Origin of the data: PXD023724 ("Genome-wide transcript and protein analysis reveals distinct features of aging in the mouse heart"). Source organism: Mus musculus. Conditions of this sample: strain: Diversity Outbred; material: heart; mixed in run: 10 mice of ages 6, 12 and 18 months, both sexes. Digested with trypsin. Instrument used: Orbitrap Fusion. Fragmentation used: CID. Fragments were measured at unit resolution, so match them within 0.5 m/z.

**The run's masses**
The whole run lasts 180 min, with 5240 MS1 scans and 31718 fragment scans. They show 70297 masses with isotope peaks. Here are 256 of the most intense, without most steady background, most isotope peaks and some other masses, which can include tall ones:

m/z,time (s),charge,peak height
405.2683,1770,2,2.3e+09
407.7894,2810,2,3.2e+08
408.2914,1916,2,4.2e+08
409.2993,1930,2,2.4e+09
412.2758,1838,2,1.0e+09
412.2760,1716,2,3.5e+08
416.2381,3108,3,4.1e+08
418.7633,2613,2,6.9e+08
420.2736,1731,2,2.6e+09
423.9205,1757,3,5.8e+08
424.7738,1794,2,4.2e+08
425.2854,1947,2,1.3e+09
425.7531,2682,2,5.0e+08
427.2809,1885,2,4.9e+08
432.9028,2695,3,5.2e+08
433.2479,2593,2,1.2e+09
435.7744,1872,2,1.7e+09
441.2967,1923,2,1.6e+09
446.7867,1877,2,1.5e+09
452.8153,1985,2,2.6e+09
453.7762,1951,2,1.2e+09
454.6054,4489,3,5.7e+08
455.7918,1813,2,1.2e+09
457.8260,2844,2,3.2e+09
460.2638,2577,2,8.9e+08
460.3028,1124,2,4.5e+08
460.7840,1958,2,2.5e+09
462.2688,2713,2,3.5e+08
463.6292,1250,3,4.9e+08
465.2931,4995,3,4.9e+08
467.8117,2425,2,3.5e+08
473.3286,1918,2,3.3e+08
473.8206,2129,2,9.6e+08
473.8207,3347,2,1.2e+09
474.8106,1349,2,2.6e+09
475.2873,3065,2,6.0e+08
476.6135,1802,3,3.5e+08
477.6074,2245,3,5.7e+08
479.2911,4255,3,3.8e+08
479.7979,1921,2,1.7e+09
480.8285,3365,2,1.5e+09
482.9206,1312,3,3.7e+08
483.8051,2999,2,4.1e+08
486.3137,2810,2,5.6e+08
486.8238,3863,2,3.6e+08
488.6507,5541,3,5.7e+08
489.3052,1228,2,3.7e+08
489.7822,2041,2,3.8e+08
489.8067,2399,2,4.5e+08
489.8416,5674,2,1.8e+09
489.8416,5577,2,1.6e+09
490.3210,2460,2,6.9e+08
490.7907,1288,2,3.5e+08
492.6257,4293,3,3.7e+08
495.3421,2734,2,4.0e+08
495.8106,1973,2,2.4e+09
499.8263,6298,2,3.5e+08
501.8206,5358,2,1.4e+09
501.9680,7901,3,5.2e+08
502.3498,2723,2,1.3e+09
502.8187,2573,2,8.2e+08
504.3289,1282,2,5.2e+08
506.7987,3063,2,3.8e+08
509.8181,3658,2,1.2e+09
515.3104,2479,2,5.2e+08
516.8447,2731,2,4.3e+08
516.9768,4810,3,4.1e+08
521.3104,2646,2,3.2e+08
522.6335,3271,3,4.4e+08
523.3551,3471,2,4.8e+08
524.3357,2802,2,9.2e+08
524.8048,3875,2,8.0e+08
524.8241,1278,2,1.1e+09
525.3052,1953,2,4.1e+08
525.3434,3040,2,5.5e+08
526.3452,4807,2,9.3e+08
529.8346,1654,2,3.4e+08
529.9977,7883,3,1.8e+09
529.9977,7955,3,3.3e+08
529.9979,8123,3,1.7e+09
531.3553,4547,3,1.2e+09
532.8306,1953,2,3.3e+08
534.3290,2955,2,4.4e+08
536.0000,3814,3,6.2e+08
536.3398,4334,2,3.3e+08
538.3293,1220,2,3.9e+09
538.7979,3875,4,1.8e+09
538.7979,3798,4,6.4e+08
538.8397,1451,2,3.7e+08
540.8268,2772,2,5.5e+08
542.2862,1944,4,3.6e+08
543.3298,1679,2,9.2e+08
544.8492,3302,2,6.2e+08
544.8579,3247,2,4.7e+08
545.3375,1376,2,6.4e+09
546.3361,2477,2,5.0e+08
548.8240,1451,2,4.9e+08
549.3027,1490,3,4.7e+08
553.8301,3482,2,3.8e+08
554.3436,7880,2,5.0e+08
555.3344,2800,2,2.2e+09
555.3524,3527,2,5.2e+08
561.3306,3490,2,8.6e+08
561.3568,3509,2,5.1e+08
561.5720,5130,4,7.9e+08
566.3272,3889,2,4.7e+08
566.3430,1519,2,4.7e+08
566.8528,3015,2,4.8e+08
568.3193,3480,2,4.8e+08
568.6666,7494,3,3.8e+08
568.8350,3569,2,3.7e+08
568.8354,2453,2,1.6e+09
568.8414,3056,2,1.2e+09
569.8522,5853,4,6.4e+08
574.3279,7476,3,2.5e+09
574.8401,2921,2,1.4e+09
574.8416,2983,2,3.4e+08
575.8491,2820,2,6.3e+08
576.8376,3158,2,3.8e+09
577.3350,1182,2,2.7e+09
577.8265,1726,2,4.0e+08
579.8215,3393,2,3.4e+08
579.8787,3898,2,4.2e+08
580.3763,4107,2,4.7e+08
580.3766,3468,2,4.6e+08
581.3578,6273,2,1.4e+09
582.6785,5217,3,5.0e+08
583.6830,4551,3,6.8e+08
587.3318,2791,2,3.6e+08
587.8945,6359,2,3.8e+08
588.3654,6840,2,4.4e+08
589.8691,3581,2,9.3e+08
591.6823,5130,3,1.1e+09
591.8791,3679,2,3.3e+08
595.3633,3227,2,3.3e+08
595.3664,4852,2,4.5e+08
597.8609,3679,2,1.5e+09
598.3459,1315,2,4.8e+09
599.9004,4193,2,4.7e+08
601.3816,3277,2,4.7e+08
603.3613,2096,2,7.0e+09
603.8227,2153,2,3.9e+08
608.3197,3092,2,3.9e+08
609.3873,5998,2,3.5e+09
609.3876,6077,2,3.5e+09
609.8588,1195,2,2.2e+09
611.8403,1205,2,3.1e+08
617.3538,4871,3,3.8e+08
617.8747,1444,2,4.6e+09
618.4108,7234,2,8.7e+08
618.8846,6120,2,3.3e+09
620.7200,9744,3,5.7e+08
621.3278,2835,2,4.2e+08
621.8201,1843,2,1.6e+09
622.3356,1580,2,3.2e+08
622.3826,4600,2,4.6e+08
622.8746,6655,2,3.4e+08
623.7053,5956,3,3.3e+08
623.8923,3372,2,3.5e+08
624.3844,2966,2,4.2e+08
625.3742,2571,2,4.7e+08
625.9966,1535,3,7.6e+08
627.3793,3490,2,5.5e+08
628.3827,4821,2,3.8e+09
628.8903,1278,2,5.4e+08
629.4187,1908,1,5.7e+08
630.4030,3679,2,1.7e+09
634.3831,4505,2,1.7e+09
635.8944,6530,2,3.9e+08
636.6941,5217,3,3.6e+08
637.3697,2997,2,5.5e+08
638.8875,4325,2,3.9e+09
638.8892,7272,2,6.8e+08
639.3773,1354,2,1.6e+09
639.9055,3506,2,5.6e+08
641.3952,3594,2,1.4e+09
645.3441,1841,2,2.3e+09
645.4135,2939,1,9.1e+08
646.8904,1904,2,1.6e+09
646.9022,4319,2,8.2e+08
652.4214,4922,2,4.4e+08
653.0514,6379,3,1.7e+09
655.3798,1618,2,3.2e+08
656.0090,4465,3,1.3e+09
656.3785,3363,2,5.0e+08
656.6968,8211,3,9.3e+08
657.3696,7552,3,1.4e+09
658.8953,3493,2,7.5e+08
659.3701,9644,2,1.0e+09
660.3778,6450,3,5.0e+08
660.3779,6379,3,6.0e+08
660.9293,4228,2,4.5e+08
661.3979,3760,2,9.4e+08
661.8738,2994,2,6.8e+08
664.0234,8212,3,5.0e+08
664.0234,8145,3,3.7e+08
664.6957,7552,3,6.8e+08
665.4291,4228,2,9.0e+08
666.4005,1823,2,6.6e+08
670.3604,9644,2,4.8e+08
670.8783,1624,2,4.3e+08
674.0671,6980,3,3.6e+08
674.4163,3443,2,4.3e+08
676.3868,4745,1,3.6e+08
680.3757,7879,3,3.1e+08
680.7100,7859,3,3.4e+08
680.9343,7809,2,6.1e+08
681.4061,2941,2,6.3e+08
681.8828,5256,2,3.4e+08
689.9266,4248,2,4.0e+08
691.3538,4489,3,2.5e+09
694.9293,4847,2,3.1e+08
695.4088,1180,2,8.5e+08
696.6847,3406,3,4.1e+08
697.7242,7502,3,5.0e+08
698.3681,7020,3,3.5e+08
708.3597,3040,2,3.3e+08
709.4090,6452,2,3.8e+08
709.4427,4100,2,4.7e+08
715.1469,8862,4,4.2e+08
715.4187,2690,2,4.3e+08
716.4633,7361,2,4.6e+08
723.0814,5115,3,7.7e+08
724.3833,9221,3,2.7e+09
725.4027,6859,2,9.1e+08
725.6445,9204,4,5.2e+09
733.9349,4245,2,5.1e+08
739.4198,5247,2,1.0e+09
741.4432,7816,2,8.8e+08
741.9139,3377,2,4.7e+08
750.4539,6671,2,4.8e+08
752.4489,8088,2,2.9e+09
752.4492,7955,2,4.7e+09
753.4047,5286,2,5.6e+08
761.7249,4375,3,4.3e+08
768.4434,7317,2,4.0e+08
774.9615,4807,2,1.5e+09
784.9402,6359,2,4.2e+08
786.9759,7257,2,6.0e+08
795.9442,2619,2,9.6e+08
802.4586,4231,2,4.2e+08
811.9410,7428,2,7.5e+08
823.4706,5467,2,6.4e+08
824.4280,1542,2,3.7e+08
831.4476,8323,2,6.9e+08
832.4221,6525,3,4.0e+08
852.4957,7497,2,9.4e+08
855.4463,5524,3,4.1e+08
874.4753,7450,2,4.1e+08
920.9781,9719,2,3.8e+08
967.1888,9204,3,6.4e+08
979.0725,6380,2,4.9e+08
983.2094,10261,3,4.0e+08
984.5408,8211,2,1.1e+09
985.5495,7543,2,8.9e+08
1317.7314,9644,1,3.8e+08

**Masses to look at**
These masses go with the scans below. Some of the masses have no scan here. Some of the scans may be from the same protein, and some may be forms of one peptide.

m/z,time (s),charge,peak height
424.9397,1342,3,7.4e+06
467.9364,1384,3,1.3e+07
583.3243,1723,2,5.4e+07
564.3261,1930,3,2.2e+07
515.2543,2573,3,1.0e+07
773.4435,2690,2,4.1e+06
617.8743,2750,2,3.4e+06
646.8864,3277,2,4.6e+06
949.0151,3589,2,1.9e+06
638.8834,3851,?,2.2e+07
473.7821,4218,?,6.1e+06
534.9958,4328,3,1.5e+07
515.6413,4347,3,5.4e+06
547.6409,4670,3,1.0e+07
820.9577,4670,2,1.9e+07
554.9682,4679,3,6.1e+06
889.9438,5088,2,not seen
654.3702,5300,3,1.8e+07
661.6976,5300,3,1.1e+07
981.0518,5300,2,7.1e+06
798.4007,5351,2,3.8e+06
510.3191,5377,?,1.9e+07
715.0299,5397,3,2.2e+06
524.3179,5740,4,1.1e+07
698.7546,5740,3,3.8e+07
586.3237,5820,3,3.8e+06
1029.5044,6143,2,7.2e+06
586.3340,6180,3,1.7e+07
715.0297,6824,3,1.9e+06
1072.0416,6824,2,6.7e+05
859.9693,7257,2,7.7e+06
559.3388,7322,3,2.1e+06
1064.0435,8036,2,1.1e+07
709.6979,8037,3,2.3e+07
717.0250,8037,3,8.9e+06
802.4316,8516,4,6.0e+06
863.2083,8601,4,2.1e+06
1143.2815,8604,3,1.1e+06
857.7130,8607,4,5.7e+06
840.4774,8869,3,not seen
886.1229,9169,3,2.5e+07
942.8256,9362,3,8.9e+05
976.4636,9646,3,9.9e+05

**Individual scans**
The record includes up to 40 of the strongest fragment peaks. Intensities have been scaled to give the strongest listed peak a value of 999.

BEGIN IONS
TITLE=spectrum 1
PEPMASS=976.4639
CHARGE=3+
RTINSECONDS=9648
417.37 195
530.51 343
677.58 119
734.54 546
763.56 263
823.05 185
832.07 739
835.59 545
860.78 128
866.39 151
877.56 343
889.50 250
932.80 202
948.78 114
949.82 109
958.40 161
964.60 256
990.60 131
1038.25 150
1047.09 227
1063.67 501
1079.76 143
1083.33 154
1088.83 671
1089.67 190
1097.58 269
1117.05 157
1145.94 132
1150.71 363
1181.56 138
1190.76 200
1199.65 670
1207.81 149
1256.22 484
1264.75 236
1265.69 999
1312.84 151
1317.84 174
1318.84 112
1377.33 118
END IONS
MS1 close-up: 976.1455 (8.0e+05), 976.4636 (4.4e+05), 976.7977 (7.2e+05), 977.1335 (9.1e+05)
Peptide matches:
  (+229.16)-M(+15.99)C(+57.02)LLNWSDPADDGGSDITGFIIER (prob. 99%)
Protein: Titin (Ttn, A2ASS6)
Matched peaks:
417.37,y3+
530.51,y4+
677.58,y5+
734.54,y6+
835.59,y7+
948.78,y8+
1207.81,y11+
1264.75,y12+
832.07,y16++
1083.33,y20++
763.56,b4+
877.56,b5+
1265.69,b8+
990.60,b16++
1047.09,b17++
1097.58,b18++
1199.65,b20++
1256.22,b21++
1312.84,b22++
1377.33,b23++
823.05,y16-H2O++
1038.25,b17-H2O++
1088.83,b18-H2O++
1117.05,b19-H2O++
889.50,y17++ or b14++
932.80,y18++ or b15++
1063.67,y9+ or b6+
1150.71,y10+ or b7+
1190.76,y11-NH3+ or b20-H2O++

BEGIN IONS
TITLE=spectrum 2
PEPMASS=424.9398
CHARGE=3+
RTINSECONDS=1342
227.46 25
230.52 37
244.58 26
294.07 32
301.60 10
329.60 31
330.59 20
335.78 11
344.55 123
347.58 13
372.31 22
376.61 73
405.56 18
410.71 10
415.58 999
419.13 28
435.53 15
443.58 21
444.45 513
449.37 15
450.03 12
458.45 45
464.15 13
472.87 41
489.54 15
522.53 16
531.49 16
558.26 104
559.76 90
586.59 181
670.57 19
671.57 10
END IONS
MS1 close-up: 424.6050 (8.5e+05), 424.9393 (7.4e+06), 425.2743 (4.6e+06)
Peptide matches:
  (+229.16)-VN(+0.98)SRPIK(+229.16) (prob. 99%)
Protein: Titin (Ttn, A2ASS6)
Matched peaks:
586.59,y3+
294.07,y3++
415.58,y5++
472.87,y6++
444.45,b2+
344.55,b4++
419.13,precursor-H2O+++

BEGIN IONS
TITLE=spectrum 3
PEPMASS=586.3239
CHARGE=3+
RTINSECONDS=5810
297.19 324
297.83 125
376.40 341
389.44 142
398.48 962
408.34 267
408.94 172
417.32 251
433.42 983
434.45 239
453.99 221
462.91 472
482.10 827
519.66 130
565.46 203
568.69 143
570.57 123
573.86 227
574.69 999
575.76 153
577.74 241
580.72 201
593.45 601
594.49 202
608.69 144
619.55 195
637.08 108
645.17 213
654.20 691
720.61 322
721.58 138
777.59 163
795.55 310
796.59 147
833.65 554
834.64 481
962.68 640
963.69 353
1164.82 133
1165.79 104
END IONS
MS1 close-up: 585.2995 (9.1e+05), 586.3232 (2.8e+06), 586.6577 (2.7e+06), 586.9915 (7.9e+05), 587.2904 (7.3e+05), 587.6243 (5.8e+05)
Peptide matches:
  (+229.16)-YILTLEN(+0.98)SC(+57.02)GK(+229.16) (prob. 95%)
Protein: Titin (Ttn, A2ASS6)
Matched peaks:
376.40,y1+
433.42,y2+
593.45,y3+
297.19,y3++
795.55,y5+
398.48,y5++
462.91,y6++
519.66,y7++
619.55,b3+
720.61,b4+
833.65,b5+
417.32,b5++
962.68,b6+
482.10,b6++
1164.82,b8+
389.44,y5-H2O++
453.99,y6-H2O++
408.34,b5-H2O++
573.86,b8-H2O++
654.20,b9-H2O++
580.72,precursor-H2O+++
434.45,y2+ isotope
594.49,y3+ isotope
721.58,b4+ isotope
796.59,y5+ isotope
963.69,b6+ isotope
1165.79,b8+ isotope

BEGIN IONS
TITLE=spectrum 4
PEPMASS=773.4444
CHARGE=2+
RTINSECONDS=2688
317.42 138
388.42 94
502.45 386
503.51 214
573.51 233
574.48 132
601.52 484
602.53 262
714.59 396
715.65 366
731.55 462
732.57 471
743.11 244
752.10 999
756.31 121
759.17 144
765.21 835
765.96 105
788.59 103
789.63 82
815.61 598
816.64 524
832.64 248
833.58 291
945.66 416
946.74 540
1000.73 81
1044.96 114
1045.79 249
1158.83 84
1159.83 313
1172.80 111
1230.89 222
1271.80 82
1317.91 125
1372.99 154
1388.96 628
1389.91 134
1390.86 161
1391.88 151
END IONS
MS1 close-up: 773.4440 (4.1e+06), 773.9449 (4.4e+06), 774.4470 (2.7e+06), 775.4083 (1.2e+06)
Peptide matches:
  (+229.16)-SANVLTPSATVTR (prob. 99%)
Protein: Titin (Ttn, A2ASS6)
Matched peaks:
731.55,y7+
832.64,y8+
945.66,y9+
1158.83,y11+
317.42,b1+
388.42,b2+
502.45,b3+
601.52,b4+
714.59,b5+
815.61,b6+
573.51,a4+

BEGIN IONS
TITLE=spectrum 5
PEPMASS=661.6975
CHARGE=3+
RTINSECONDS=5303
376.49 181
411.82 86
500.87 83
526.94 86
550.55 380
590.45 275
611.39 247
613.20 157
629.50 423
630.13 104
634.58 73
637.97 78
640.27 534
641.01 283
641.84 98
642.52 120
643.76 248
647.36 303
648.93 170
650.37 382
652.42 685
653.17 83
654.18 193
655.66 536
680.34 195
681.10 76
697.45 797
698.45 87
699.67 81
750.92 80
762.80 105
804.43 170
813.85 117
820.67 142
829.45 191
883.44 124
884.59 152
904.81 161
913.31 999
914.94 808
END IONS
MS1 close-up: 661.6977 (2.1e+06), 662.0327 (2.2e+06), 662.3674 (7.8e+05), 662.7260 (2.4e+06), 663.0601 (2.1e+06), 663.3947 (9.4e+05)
Peptide matches:
  (+229.16)-NLANLEVSEGDTIK(+229.16) with a sodium ion in place of a proton (+21.982 Da) (unlocalised) (prob. 90%)
Protein: Titin (Ttn, A2ASS6)
Matched peaks:
376.49,y1+
590.45,y3+
913.31,y6+
500.87,y7++
550.55,y8++
820.67,y13++
642.52,b4+
884.59,b6+
611.39,b9++
640.27,b10++
697.45,b11++
804.43,b13++
526.94,b8-H2O++
655.66,precursor-H2O+++

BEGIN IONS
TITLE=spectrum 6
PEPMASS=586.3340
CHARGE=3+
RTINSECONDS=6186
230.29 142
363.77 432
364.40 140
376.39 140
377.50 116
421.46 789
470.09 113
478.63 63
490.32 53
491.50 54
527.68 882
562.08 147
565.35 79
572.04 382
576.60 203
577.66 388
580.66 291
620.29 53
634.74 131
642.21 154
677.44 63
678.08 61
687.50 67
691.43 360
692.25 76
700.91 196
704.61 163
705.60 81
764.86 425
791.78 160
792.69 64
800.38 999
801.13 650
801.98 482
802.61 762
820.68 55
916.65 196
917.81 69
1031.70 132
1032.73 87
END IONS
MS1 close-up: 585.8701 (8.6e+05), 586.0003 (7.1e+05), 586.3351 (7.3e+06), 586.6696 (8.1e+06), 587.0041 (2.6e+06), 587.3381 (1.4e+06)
Peptide matches:
  (+229.16)-FISPLEDQTVK(+229.16) and a sodium ion in place of a proton (+21.982 Da), position not fixed by the fragments (prob. 90%)
Protein: Titin (Ttn, A2ASS6)
Matched peaks:
376.39,y1+
576.60,y3+
704.61,y4+
421.46,y5++
634.74,y9++
490.32,b2+
577.66,b3+
916.65,b6+
527.68,b7++
642.21,b9++
687.50,y4-NH3+
580.66,precursor-H2O+++
705.60,y4+ isotope
917.81,b6+ isotope

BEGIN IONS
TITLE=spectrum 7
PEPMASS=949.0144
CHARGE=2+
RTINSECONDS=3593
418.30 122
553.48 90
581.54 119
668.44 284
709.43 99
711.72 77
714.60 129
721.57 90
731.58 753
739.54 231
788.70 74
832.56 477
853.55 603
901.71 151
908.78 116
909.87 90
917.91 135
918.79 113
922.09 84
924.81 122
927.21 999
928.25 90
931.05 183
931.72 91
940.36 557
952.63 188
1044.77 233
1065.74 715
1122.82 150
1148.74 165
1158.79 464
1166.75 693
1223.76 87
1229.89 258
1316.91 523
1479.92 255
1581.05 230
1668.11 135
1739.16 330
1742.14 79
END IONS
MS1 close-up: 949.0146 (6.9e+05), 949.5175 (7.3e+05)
Compared with scan 4, the neutral mass is about 351.14 Da heavier. Shared peaks include that scan's y7+, y8+ and y11+. Moved by the same mass: scan 4's b1+ to 668.44 (b4+ here), b2+ to 739.54 (b5+ here), b3+ to 853.55 (b6+ here), b4+ to 952.63 (b7+ here), b5+ to 1065.74 (b8+ here).
Peptide matches:
  (+229.16)-STYSANVLTPSATVTR (prob. 99%)
Protein: Titin (Ttn, A2ASS6)
Matched peaks:
731.58,y7+
832.56,y8+
1044.77,y10+
1158.79,y11+
1229.89,y12+
1316.91,y13+
1479.92,y14+
1581.05,y15+
418.30,b2+
581.54,b3+
668.44,b4+
739.54,b5+
853.55,b6+
952.63,b7+
1065.74,b8+
1166.75,b9+
714.60,y7-NH3+
721.57,b5-H2O+
1148.74,b9-H2O+
553.48,a3+
940.36,precursor-H2O++

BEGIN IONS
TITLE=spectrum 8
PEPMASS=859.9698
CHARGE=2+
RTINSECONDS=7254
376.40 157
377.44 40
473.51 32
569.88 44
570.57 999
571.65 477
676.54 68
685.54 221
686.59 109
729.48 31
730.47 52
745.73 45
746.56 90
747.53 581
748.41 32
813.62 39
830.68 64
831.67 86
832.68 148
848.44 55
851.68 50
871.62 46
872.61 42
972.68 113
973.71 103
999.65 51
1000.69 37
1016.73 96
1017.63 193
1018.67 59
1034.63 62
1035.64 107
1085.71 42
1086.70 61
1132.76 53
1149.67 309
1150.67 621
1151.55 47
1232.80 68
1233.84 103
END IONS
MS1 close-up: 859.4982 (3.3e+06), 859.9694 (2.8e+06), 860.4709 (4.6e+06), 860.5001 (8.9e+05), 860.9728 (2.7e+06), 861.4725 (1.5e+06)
Peptide matches:
  TANSIFLTWDPPK(+229.16) (prob. 99%)
Protein: Titin (Ttn, A2ASS6)
Matched peaks:
376.40,y1+
473.51,y2+
570.57,y3+
685.54,y4+
871.62,y5+
972.68,y6+
1085.71,y7+
1232.80,y8+
747.53,b7+
848.44,b8+
1034.63,b9+
1149.67,b10+
729.48,b7-H2O+
730.47,b7-NH3+
830.68,b8-H2O+
831.67,b8-NH3+
1016.73,b9-H2O+
1017.63,b9-NH3+
1132.76,b10-NH3+
377.44,y1+ isotope
571.65,y3+ isotope
686.59,y4+ isotope
748.41,b7+ isotope
1018.67,b9-NH3+ isotope

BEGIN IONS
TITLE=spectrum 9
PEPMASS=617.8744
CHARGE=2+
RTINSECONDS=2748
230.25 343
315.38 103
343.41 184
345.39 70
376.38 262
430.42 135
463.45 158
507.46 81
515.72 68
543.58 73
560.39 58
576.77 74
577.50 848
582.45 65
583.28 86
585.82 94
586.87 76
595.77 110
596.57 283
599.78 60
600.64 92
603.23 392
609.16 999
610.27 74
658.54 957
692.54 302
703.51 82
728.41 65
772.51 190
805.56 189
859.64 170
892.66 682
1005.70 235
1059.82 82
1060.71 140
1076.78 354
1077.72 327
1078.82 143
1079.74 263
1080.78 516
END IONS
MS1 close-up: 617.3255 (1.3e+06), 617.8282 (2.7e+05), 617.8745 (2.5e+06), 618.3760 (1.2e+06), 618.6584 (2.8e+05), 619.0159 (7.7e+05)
Peptide matches:
  (+229.16)-LSIN(+0.98)NSK(+229.16) (prob. 98%)
Protein: Titin (Ttn, A2ASS6)
Matched peaks:
376.38,y1+
463.45,y2+
577.50,y3+
692.54,y4+
805.56,y5+
892.66,y6+
343.41,b1+
430.42,b2+
543.58,b3+
658.54,b4+
772.51,b5+
859.64,b6+
560.39,y3-NH3+
315.38,a1+
609.16,precursor-H2O++

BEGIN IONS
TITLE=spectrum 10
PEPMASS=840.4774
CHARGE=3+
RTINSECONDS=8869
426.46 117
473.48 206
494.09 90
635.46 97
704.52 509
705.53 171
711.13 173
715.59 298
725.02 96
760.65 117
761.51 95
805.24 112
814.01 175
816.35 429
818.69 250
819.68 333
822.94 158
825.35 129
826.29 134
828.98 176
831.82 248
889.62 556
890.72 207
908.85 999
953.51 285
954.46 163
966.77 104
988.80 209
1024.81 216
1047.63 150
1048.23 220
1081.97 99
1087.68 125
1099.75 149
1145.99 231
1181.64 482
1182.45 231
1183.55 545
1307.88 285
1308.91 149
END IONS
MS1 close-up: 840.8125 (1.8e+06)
Peptide matches:
  (+229.16)-PVYDGGAPIIGYVVEMRPK(+229.16) (prob. 99%)
Protein: Titin (Ttn, A2ASS6)
Matched peaks:
473.48,y2+
760.65,y4+
988.80,y6+
1087.68,y7+
1307.88,y9+
711.13,y10++
908.85,y15++
1047.63,y17++
426.46,b2+
704.52,b4+
818.69,b6+
494.09,b8++
1099.75,b9+
635.46,b11++
816.35,y12++ or b14++
889.62,y5+ or b7+
705.53,b4+ isotope
1308.91,y9+ isotope

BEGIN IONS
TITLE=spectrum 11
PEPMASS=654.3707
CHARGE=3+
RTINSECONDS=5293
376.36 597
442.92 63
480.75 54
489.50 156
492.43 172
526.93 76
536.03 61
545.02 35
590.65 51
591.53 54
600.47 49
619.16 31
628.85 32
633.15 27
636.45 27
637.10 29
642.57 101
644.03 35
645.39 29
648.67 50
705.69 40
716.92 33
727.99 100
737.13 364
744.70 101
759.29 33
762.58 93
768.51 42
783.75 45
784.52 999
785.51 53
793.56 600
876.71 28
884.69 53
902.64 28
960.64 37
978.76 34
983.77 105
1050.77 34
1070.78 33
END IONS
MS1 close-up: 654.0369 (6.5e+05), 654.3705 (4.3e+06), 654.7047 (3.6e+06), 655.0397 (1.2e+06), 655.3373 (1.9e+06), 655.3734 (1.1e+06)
Relative to scan 5, the neutral mass is about 21.98 Da lighter. The peaks in common include that scan's b4+, b6+, y1+ and y3+. Shifted by that mass, divided by the ion's charge: that scan's b9++ to 600.47, b13++ to 793.56.
Peptide matches:
  (+229.16)-NLANLEVSEGDTIK(+229.16) (prob. 99%)
Protein: Titin (Ttn, A2ASS6)
Matched peaks:
376.36,y1+
489.50,y2+
590.65,y3+
705.69,y4+
762.58,y5+
978.76,y7+
642.57,b4+
884.69,b6+
983.77,b7+
492.43,b7++
1070.78,b8+
536.03,b8++
600.47,b9++
737.13,b12++
793.56,b13++
960.64,y7-H2O+
526.93,b8-H2O++
591.53,b9-H2O++
727.99,b12-H2O++
784.52,b13-H2O++
744.70,y5-H2O+ or y12-NH3++

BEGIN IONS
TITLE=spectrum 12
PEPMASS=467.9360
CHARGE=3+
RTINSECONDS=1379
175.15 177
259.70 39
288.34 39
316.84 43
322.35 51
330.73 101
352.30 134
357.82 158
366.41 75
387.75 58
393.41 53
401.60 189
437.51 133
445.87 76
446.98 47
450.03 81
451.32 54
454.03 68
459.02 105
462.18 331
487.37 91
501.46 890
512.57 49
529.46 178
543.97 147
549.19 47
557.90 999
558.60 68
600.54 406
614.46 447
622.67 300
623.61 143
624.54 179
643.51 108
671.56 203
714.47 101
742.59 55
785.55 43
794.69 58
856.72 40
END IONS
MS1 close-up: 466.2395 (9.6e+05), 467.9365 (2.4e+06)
Peptide matches:
  (+229.16)-RC(+57.02)NAAAQLIR (prob. 99%)
Protein: Titin (Ttn, A2ASS6)
Matched peaks:
175.15,y1+
288.34,y2+
529.46,y4+
600.54,y5+
671.56,y6+
742.59,y7+
856.72,y8+
330.73,b3++
366.41,b4++
437.51,b6++
501.46,b7++
557.90,b8++
614.46,b9++
643.51,b3-NH3+
714.47,b4-NH3+
785.55,b5-NH3+
401.60,y3+ or b5++
462.18,precursor-H2O+++

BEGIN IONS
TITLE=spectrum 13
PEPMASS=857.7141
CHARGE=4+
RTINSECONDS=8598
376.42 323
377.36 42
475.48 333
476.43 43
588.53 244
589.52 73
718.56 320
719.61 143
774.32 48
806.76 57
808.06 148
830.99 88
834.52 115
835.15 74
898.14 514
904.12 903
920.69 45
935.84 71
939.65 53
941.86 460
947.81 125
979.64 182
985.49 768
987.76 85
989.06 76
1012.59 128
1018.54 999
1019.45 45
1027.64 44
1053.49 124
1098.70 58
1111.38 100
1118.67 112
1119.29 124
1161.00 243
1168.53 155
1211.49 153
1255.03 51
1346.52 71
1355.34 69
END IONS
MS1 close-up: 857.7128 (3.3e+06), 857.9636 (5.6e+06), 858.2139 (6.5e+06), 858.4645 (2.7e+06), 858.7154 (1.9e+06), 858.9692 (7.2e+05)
Peptide matches:
  (+229.16)-DPFEPPDAPDK(+229.16)PIVEDVTSNSMLVK(+229.16) (prob. 99%)
Protein: Titin (Ttn, A2ASS6)
Matched peaks:
376.42,y1+
475.48,y2+
588.53,y3+
719.61,y4+
806.76,y5+
920.69,y6+
718.56,b4+
1027.64,b7+
1098.70,b8+
834.52,b11++
939.65,b13++
989.06,b14++
1053.49,b15++
1111.38,b16++
1161.00,b17++
1211.49,b18++
1255.03,b19++
1355.34,b21++
1346.52,b21-H2O++
377.36,y1+ isotope
476.43,y2+ isotope

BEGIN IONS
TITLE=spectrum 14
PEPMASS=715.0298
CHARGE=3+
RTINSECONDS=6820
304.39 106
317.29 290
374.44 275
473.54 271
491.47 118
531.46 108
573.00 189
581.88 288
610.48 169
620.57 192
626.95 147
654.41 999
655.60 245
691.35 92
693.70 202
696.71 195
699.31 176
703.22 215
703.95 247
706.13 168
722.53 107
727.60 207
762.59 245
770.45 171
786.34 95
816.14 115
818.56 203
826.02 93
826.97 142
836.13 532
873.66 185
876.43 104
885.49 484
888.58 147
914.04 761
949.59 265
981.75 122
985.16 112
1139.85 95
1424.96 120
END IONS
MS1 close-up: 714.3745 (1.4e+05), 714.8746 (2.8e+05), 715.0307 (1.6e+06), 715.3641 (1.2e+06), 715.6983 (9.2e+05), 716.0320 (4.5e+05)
Peptide matches:
  (+229.16)-DATLQDMGTYVVM(+15.99)VGAAR (prob. 99%)
Protein: Titin (Ttn, A2ASS6)
Matched peaks:
317.29,y3+
374.44,y4+
473.54,y5+
620.57,y6+
818.56,y8+
981.75,y9+
491.47,y9++
1139.85,y11+
693.70,y13++
873.66,b6+
581.88,b9++
1424.96,b11+
762.59,b12++
836.13,b13++
885.49,b14++
914.04,b15++
949.59,b16++
985.16,b17++
626.95,y12-H2O++
573.00,b9-H2O++
654.41,b10-H2O++
703.95,b11-H2O++

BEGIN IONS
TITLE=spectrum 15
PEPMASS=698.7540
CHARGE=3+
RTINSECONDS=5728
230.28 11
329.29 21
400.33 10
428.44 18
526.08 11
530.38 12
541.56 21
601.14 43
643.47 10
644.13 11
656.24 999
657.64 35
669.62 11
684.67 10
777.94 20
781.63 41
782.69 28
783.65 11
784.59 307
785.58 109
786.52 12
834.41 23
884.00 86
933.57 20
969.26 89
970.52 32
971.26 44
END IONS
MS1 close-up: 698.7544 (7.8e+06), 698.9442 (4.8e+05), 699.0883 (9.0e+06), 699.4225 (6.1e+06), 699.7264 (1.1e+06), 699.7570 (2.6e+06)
Peptide matches:
  (+229.16)-VVIQDPYRLPGPPGK(+229.16) (prob. 99%)
Protein: Titin (Ttn, A2ASS6)
Matched peaks:
781.63,y6+
656.24,y10++
834.41,y13++
884.00,y14++
329.29,b1+
541.56,b3+
784.59,b5+
601.14,b8++
657.64,b9++
785.58,b5+ isotope

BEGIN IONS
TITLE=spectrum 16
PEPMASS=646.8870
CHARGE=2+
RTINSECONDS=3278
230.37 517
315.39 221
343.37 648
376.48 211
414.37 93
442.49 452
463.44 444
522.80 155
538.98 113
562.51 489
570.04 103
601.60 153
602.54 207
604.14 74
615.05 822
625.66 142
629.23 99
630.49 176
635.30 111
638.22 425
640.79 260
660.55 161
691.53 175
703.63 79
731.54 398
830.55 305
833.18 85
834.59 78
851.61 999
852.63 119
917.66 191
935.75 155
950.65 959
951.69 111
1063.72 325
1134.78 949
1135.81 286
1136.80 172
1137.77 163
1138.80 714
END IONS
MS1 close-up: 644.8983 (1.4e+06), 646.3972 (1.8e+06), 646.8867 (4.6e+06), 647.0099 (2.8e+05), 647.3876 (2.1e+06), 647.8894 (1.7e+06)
Peptide matches:
  (+229.16)-LVC(+57.02)EVSK(+229.16) (prob. 99%)
Protein: Titin (Ttn, A2ASS6)
Matched peaks:
376.48,y1+
463.44,y2+
562.51,y3+
691.53,y4+
851.61,y5+
950.65,y6+
343.37,b1+
442.49,b2+
602.54,b3+
731.54,b4+
830.55,b5+
917.66,b6+
834.59,y5-NH3+
315.39,a1+
414.37,a2+
703.63,a4+
638.22,precursor-H2O++
852.63,y5+ isotope
951.69,y6+ isotope

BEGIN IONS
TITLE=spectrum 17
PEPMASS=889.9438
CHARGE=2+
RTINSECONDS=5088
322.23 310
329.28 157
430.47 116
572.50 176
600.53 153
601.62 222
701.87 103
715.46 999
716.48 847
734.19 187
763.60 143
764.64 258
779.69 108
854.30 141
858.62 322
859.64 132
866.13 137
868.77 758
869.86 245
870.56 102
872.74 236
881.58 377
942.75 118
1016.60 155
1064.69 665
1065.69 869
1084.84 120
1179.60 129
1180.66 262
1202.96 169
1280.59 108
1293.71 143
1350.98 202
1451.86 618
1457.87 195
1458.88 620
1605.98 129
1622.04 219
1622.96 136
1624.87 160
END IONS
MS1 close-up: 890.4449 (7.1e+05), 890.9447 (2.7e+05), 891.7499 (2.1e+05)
Peptide matches:
  (+229.16)-VTGLYEGN(+0.98)TYEFR (prob. 99%)
Protein: Titin (Ttn, A2ASS6)
Matched peaks:
322.23,y2+
715.46,y5+
1016.60,y8+
1179.60,y9+
329.28,b1+
430.47,b2+
600.53,b4+
763.60,b5+
1064.69,b8+
1457.87,b11+
870.56,y7-NH3+
572.50,a4+

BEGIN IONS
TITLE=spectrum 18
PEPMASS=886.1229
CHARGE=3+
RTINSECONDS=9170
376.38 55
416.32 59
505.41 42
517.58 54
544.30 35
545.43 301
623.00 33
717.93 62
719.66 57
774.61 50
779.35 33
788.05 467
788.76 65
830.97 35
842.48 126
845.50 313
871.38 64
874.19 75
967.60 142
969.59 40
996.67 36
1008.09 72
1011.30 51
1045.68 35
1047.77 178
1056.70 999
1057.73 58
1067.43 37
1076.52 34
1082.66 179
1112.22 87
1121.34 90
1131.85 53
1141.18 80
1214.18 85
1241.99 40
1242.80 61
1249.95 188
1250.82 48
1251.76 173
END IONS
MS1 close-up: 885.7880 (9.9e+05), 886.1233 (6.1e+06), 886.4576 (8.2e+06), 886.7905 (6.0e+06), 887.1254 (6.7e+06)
Peptide matches: unidentified

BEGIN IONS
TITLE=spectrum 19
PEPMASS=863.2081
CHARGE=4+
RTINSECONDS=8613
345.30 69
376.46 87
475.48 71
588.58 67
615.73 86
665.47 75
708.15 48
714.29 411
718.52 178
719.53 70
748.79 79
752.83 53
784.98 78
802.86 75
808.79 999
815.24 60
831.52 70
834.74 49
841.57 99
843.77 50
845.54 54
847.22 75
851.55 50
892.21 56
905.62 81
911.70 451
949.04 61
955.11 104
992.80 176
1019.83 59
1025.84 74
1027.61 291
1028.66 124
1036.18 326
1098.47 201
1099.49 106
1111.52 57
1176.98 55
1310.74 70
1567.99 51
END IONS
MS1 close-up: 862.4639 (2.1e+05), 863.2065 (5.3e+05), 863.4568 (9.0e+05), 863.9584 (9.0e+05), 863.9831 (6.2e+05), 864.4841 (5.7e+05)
Peptide matches: no reliable match

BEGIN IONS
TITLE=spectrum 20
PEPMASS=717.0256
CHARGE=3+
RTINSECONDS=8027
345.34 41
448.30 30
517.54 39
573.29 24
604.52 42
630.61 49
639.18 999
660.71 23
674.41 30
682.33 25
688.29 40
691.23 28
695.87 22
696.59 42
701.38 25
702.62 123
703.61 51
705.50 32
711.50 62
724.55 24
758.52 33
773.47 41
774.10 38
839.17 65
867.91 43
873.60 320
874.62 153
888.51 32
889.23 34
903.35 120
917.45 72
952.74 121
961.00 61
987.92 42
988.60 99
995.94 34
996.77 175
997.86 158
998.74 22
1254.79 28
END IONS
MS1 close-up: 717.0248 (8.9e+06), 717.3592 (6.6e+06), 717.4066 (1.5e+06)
Peptide matches: unidentified

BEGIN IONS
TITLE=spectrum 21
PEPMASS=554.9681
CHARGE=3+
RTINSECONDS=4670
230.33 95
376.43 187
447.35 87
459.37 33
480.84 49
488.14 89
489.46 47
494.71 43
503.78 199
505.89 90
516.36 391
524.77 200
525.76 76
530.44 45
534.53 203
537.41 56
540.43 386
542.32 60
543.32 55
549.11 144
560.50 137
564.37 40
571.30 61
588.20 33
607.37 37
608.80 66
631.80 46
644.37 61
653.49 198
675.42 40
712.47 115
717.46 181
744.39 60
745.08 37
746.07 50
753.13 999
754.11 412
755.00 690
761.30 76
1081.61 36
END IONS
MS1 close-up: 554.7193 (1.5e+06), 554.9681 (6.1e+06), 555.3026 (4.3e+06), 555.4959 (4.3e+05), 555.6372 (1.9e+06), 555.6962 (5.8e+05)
Peptide matches: unknown

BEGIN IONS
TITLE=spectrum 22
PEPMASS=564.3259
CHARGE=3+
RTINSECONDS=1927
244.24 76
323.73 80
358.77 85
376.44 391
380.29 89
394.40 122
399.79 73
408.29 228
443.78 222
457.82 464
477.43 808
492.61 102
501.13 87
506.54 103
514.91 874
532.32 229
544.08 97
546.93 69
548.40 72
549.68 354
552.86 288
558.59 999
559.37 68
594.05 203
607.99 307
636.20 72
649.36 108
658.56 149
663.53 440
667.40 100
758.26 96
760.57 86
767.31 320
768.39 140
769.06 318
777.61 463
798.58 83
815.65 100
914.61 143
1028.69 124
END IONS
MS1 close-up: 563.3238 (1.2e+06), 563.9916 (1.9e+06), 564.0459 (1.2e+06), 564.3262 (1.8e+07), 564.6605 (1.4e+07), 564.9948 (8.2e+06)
Peptide matches:
  (+229.16)-RETQAVNWTK(+229.16) (prob. 99%)
Protein: Titin (Ttn, A2ASS6)
Matched peaks:
376.44,y1+
477.43,y2+
663.53,y3+
777.61,y4+
815.65,b5+
408.29,b5++
914.61,b6+
457.82,b6++
1028.69,b7+
514.91,b7++
607.99,b8++
658.56,b9++
760.57,y4-NH3+
798.58,b5-NH3+
649.36,b9-H2O++
558.59,precursor-H2O+++

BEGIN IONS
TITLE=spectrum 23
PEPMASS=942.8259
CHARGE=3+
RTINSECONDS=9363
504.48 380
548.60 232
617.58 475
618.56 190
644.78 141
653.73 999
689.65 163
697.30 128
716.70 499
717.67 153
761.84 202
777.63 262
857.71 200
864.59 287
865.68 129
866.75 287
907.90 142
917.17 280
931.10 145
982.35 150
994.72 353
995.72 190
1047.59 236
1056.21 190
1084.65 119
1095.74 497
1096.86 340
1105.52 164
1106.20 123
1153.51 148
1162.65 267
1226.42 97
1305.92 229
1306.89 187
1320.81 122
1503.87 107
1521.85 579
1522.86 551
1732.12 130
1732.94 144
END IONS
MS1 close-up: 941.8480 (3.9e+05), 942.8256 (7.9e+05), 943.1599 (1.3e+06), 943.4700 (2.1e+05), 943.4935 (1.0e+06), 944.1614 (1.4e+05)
Peptide matches:
  (+229.16)-LTWFSPEDDGGSPITN(+0.98)YVIQK(+229.16) (prob. 95%)
Protein: Titin (Ttn, A2ASS6)
Matched peaks:
504.48,y2+
617.58,y3+
716.70,y4+
994.72,y6+
1095.74,y7+
548.60,y7++
1305.92,y9+
653.73,y9++
697.30,y10++
982.35,y16++
777.63,b4+
864.59,b5+
1320.81,b9+
689.65,b10++
1521.85,b12+
761.84,b12++
1732.12,b14+
866.75,b14++
917.17,b15++
1056.21,b17++
1105.52,b18++
1226.42,b20++
1503.87,b12-H2O+
857.71,b14-H2O++
618.56,y3+ isotope
717.67,y4+ isotope
865.68,b5+ isotope
995.72,y6+ isotope
1096.86,y7+ isotope
1306.89,y9+ isotope
1522.86,b12+ isotope
1732.94,b14+ isotope

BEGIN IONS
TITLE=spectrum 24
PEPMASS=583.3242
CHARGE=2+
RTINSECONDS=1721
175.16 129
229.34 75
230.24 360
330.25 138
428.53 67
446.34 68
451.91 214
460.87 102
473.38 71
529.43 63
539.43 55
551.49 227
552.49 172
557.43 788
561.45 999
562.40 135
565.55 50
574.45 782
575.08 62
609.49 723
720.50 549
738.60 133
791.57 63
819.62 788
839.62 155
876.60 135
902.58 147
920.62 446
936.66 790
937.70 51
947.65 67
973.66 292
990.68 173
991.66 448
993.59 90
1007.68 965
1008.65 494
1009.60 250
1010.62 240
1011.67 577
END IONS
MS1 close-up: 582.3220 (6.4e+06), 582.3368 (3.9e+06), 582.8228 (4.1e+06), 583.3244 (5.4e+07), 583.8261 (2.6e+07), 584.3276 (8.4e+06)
Peptide matches:
  (+229.16)-PTEYVTAR (prob. 99%)
Protein: Titin (Ttn, A2ASS6)
Matched peaks:
175.16,y1+
446.34,y4+
609.49,y5+
738.60,y6+
839.62,y7+
428.53,b2+
557.43,b3+
720.50,b4+
819.62,b5+
920.62,b6+
991.66,b7+
229.34,y2-NH3+
330.25,y3-NH3+
539.43,b3-H2O+
902.58,b6-H2O+
973.66,b7-H2O+
529.43,a3+
791.57,a5+
574.45,precursor-H2O++

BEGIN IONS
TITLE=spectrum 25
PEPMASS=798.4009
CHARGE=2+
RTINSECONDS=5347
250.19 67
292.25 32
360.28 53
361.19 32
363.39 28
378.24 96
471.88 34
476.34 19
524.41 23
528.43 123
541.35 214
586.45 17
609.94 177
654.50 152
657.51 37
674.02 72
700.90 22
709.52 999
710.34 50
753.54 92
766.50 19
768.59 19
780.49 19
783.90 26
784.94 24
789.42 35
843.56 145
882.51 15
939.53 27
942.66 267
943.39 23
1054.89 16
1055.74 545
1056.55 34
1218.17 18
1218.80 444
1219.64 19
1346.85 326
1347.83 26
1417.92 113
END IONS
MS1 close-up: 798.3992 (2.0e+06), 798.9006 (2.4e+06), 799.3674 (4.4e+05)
Peptide matches:
  (+229.16)-LDQAGEVLYQAC(+57.02) (prob. 99%)
Protein: Titin (Ttn, A2ASS6)
Matched peaks:
250.19,y2+
378.24,y3+
541.35,y4+
654.50,y5+
753.54,y6+
882.51,y7+
939.53,y8+
586.45,b3+
657.51,b4+
843.56,b6+
942.66,b7+
1055.74,b8+
1218.80,b9+
1346.85,b10+
1417.92,b11+
360.28,y3-H2O+
524.41,y4-NH3+
1056.55,b8+ isotope
1219.64,b9+ isotope
1347.83,b10+ isotope

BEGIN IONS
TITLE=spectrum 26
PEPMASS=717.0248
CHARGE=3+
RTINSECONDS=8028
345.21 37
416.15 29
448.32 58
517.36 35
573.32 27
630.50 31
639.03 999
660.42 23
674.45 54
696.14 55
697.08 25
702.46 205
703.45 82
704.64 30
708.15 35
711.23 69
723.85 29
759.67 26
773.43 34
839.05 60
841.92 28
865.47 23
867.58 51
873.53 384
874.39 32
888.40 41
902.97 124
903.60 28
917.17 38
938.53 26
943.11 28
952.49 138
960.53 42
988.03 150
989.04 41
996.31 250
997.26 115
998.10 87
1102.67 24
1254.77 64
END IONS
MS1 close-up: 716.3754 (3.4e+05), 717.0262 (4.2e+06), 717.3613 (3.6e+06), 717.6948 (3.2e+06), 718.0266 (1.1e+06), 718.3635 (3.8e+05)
Peptide matches: unknown

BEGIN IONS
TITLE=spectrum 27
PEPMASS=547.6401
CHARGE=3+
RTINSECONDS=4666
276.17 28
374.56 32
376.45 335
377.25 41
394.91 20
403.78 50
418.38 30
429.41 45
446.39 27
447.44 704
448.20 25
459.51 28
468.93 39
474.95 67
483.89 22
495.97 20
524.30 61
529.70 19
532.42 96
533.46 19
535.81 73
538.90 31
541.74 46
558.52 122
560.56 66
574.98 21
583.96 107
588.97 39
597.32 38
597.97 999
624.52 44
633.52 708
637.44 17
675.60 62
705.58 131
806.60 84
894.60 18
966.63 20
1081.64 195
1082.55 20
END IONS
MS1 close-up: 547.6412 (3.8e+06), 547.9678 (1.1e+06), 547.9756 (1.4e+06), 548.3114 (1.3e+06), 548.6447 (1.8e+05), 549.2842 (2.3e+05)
Peptide matches:
  (+229.16)-GTAVFTC(+57.02)DIAK(+229.16) (prob. 99%)
Protein: Titin (Ttn, A2ASS6)
Matched peaks:
376.45,y1+
447.44,y2+
560.56,y3+
675.60,y4+
418.38,y5++
468.93,y6++
459.51,b3+
558.52,b4+
705.58,b5+
806.60,b6+
966.63,b7+
483.89,b7++
1081.64,b8+
597.97,b9++
633.52,b10++
429.41,y2-H2O+
474.95,b7-H2O++
532.42,b8-H2O++
588.97,b9-H2O++
624.52,b10-H2O++
1082.55,b8+ isotope

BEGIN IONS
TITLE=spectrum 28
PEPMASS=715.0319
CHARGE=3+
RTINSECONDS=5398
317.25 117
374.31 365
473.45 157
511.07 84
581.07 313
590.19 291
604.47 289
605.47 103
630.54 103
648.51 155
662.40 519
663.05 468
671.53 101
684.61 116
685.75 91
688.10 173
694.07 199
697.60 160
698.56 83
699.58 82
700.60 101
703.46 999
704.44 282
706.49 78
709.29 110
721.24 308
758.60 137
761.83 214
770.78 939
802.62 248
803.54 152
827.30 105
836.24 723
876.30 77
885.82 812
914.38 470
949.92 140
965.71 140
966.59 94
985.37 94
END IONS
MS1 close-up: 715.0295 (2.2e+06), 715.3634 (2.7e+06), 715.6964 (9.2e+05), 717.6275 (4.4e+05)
Same precursor as scan 14, but 24 min earlier. A modification may sit on another residue here, which would move the fragments between the two sites. Recurring here: scan 14's b13++, b14++, b15++, b16++, b17++, y3+, y4+ and y5+.
Peptide matches:
  (+229.16)-DATLQDM(+15.99)GTYVVMVGAAR (prob. 99%)
Protein: Titin (Ttn, A2ASS6)
Matched peaks:
317.25,y3+
374.31,y4+
473.45,y5+
604.47,y6+
703.46,y7+
802.62,y8+
965.71,y9+
630.54,b4+
758.60,b5+
511.07,b7++
590.19,b9++
671.53,b10++
721.24,b11++
770.78,b12++
836.24,b13++
885.82,b14++
914.38,b15++
949.92,b16++
985.37,b17++
684.61,y13-H2O++
581.07,b9-H2O++
662.40,b10-H2O++
709.29,precursor-H2O+++
605.47,y6+ isotope
704.44,y7+ isotope
803.54,y8+ isotope
966.59,y9+ isotope

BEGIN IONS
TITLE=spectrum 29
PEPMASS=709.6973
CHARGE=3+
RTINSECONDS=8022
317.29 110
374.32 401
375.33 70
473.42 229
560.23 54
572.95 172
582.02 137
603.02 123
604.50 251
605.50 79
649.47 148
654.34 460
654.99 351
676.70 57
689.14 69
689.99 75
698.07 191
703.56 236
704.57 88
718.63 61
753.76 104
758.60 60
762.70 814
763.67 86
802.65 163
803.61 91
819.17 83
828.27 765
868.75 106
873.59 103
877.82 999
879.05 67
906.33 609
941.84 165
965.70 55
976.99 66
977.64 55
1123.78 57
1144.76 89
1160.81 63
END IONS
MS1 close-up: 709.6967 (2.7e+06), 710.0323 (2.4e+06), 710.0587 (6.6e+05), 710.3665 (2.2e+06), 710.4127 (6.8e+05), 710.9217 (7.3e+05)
Against scan 14, this peptide measures about 16.00 Da lighter. Shared peaks include scan 14's b6+, b9++, b12++, y3+, y4+ and y5+. Moved by the same mass, divided by the ion's charge: scan 14's b13++ to 828.27, b14++ to 877.82, b15++ to 906.33, b16++ to 941.84, b17++ to 976.99.
Peptide matches:
  (+229.16)-DATLQDMGTYVVMVGAAR (prob. 99%)
Protein: Titin (Ttn, A2ASS6)
Matched peaks:
317.29,y3+
374.32,y4+
473.42,y5+
604.50,y6+
703.56,y7+
802.65,y8+
965.70,y9+
1123.78,y11+
758.60,b5+
873.59,b6+
582.02,b9++
762.70,b12++
828.27,b13++
877.82,b14++
906.33,b15++
941.84,b16++
976.99,b17++
1144.76,b9-H2O+
572.95,b9-H2O++
654.34,b10-H2O++
753.76,b12-H2O++
819.17,b13-H2O++
868.75,b14-H2O++
375.33,y4+ isotope
605.50,y6+ isotope
704.57,y7+ isotope
803.61,y8+ isotope

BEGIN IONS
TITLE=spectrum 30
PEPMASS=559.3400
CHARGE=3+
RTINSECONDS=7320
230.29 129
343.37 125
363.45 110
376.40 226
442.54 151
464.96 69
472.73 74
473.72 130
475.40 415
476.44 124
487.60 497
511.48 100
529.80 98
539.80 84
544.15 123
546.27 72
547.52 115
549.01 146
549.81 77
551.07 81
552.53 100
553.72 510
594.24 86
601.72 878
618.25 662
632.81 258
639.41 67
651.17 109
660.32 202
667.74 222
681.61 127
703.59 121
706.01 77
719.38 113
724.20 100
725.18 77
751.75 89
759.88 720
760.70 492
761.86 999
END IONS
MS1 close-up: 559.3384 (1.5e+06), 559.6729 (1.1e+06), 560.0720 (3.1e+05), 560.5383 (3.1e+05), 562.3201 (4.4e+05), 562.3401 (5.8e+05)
Peptide matches:
  (+229.16)-LVPPSVELDVK(+229.16) and a sodium ion in place of a proton (+21.982 Da), position not fixed by the fragments (prob. 90%)
Protein: Titin (Ttn, A2ASS6)
Matched peaks:
376.40,y1+
475.40,y2+
703.59,y4+
618.25,y9++
667.74,y10++
343.37,b1+
442.54,b2+
487.60,b7++
544.15,b8++
601.72,b9++
651.17,b10++
511.48,a3+
553.72,precursor-H2O+++
476.44,y2+ isotope

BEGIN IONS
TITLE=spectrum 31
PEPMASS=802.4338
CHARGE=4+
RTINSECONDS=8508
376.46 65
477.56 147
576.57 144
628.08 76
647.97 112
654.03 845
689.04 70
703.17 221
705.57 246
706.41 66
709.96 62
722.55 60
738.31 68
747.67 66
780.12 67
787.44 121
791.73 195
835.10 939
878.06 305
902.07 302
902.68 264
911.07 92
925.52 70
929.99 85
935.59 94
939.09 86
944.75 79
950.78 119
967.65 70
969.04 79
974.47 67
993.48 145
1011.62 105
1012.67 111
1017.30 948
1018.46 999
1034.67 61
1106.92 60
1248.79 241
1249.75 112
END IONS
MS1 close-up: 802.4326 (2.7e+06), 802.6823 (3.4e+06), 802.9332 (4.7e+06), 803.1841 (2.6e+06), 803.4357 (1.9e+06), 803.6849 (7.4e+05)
Peptide matches:
  (+229.16)-GFC(+57.02)QVNVVDRPGPPVGPVIFDEVTK(+229.16) plus a sodium ion in place of a proton (+21.982 Da), site not determined (prob. 90%)
Protein: Titin (Ttn, A2ASS6)
Matched peaks:
376.46,y1+
477.56,y2+
576.57,y3+
705.57,y4+
902.07,y15++
654.03,y16+++
925.52,y23+++
974.47,y24+++
722.55,b4+
935.59,b6+
1034.67,b7+
1248.79,b9+
703.17,b10++
780.12,b12++
706.41,y4+ isotope
1249.75,b9+ isotope

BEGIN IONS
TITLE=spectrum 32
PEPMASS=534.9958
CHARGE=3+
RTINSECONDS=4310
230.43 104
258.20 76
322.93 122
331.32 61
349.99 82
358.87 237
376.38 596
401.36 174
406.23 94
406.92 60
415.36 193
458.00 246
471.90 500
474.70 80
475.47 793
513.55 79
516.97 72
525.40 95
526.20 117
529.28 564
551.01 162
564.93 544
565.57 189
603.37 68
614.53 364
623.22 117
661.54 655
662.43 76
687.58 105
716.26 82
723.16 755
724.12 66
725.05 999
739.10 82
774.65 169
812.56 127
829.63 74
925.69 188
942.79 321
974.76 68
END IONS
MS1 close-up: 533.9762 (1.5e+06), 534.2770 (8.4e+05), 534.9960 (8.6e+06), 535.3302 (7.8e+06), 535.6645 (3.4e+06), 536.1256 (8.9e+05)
Peptide matches:
  (+229.16)-ERNSLLWVK(+229.16) (prob. 50%)
  (+229.16)-ERNSILWVK(+229.16) (prob. 50%)
Mass alone cannot separate the I and L versions.
Protein: Titin (Ttn, A2ASS6)
Matched peaks (first sequence):
376.38,y1+
475.47,y2+
661.54,y3+
774.65,y4+
974.76,y6+
623.22,y8++
258.20,b2++
358.87,b4++
829.63,b5+
415.36,b5++
942.79,b6+
471.90,b6++
564.93,b7++
614.53,b8++
349.99,b4-H2O++
812.56,b5-NH3+
529.28,precursor-H2O+++
662.43,y3+ isotope

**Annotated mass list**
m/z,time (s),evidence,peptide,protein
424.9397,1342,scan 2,(+229.16)-VN(+0.98)SRPIK(+229.16),Ttn
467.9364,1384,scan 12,(+229.16)-RC(+57.02)NAAAQLIR,Ttn
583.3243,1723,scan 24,(+229.16)-PTEYVTAR,Ttn
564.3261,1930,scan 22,(+229.16)-RETQAVNWTK(+229.16),Ttn
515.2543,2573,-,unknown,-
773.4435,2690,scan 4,(+229.16)-SANVLTPSATVTR,Ttn
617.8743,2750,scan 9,(+229.16)-LSIN(+0.98)NSK(+229.16),Ttn
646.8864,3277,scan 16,(+229.16)-LVC(+57.02)EVSK(+229.16),Ttn
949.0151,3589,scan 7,(+229.16)-STYSANVLTPSATVTR,Ttn
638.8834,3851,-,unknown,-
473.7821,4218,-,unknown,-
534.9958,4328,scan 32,(+229.16)-ERNSLLWVK(+229.16) (I or L uncertain),Ttn
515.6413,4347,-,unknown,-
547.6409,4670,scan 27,(+229.16)-GTAVFTC(+57.02)DIAK(+229.16),Ttn
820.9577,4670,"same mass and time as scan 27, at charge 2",(+229.16)-GTAVFTC(+57.02)DIAK(+229.16),Ttn
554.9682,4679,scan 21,unknown,-
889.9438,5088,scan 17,(+229.16)-VTGLYEGN(+0.98)TYEFR,Ttn
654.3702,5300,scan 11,(+229.16)-NLANLEVSEGDTIK(+229.16),Ttn
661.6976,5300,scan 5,"(+229.16)-NLANLEVSEGDTIK(+229.16), carrying a sodium ion in place of a proton (+21.982 Da) at an undetermined site",Ttn
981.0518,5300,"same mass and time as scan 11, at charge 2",(+229.16)-NLANLEVSEGDTIK(+229.16),Ttn
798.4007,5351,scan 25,(+229.16)-LDQAGEVLYQAC(+57.02),Ttn
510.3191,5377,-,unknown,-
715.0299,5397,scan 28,(+229.16)-DATLQDM(+15.99)GTYVVMVGAAR,Ttn
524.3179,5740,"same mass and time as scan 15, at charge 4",(+229.16)-VVIQDPYRLPGPPGK(+229.16),Ttn
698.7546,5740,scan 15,(+229.16)-VVIQDPYRLPGPPGK(+229.16),Ttn
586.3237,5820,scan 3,(+229.16)-YILTLEN(+0.98)SC(+57.02)GK(+229.16),Ttn
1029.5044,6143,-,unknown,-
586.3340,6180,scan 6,(+229.16)-FISPLEDQTVK(+229.16) with a sodium ion in place of a proton (+21.982 Da) (unlocalised),Ttn
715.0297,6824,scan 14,(+229.16)-DATLQDMGTYVVM(+15.99)VGAAR,Ttn
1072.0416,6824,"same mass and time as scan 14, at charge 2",(+229.16)-DATLQDMGTYVVM(+15.99)VGAAR,Ttn
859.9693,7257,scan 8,TANSIFLTWDPPK(+229.16),Ttn
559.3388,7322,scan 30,(+229.16)-LVPPSVELDVK(+229.16) with a sodium ion in place of a proton (+21.982 Da) (unlocalised),Ttn
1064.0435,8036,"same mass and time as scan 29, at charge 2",(+229.16)-DATLQDMGTYVVMVGAAR,Ttn
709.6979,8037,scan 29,(+229.16)-DATLQDMGTYVVMVGAAR,Ttn
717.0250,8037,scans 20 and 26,unknown,-
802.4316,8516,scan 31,(+229.16)-GFC(+57.02)QVNVVDRPGPPVGPVIFDEVTK(+229.16) + a sodium ion in place of a proton (+21.982 Da) (site open),Ttn
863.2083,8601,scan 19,unknown,-
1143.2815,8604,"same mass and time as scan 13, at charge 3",(+229.16)-DPFEPPDAPDK(+229.16)PIVEDVTSNSMLVK(+229.16),Ttn
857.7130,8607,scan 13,(+229.16)-DPFEPPDAPDK(+229.16)PIVEDVTSNSMLVK(+229.16),Ttn
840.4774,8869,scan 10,(+229.16)-PVYDGGAPIIGYVVEMRPK(+229.16),Ttn
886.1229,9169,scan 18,unknown,-
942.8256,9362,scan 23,(+229.16)-LTWFSPEDDGGSPITN(+0.98)YVIQK(+229.16),Ttn
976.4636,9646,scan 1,(+229.16)-M(+15.99)C(+57.02)LLNWSDPADDGGSDITGFIIER,Ttn

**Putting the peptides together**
- Scans 1, 2, 3, 4, 5, 6, 7, 8, 9, 10, 11, 12, 13, 14, 15, 16, 17, 22, 23, 24, 25, 27, 28, 29, 30, 31 and 32: 24 peptides of Titin (Ttn, A2ASS6). These scans cover residues 13110-13120, 13249-13260, 13365-13375, 14257-14277, 14401-14418, 15389-15401, 16123-16129, 16543-16549, 16687-16711, 17001-17024, 17379-17393, 18424-18444, 18691-18715, 19294-19304, 19553-19565, 20133-20148, 20309-20327, 20339-20348, 20921-20929, 20969-20976, 21316-21325 and 21553-21563 of its 35213 residues.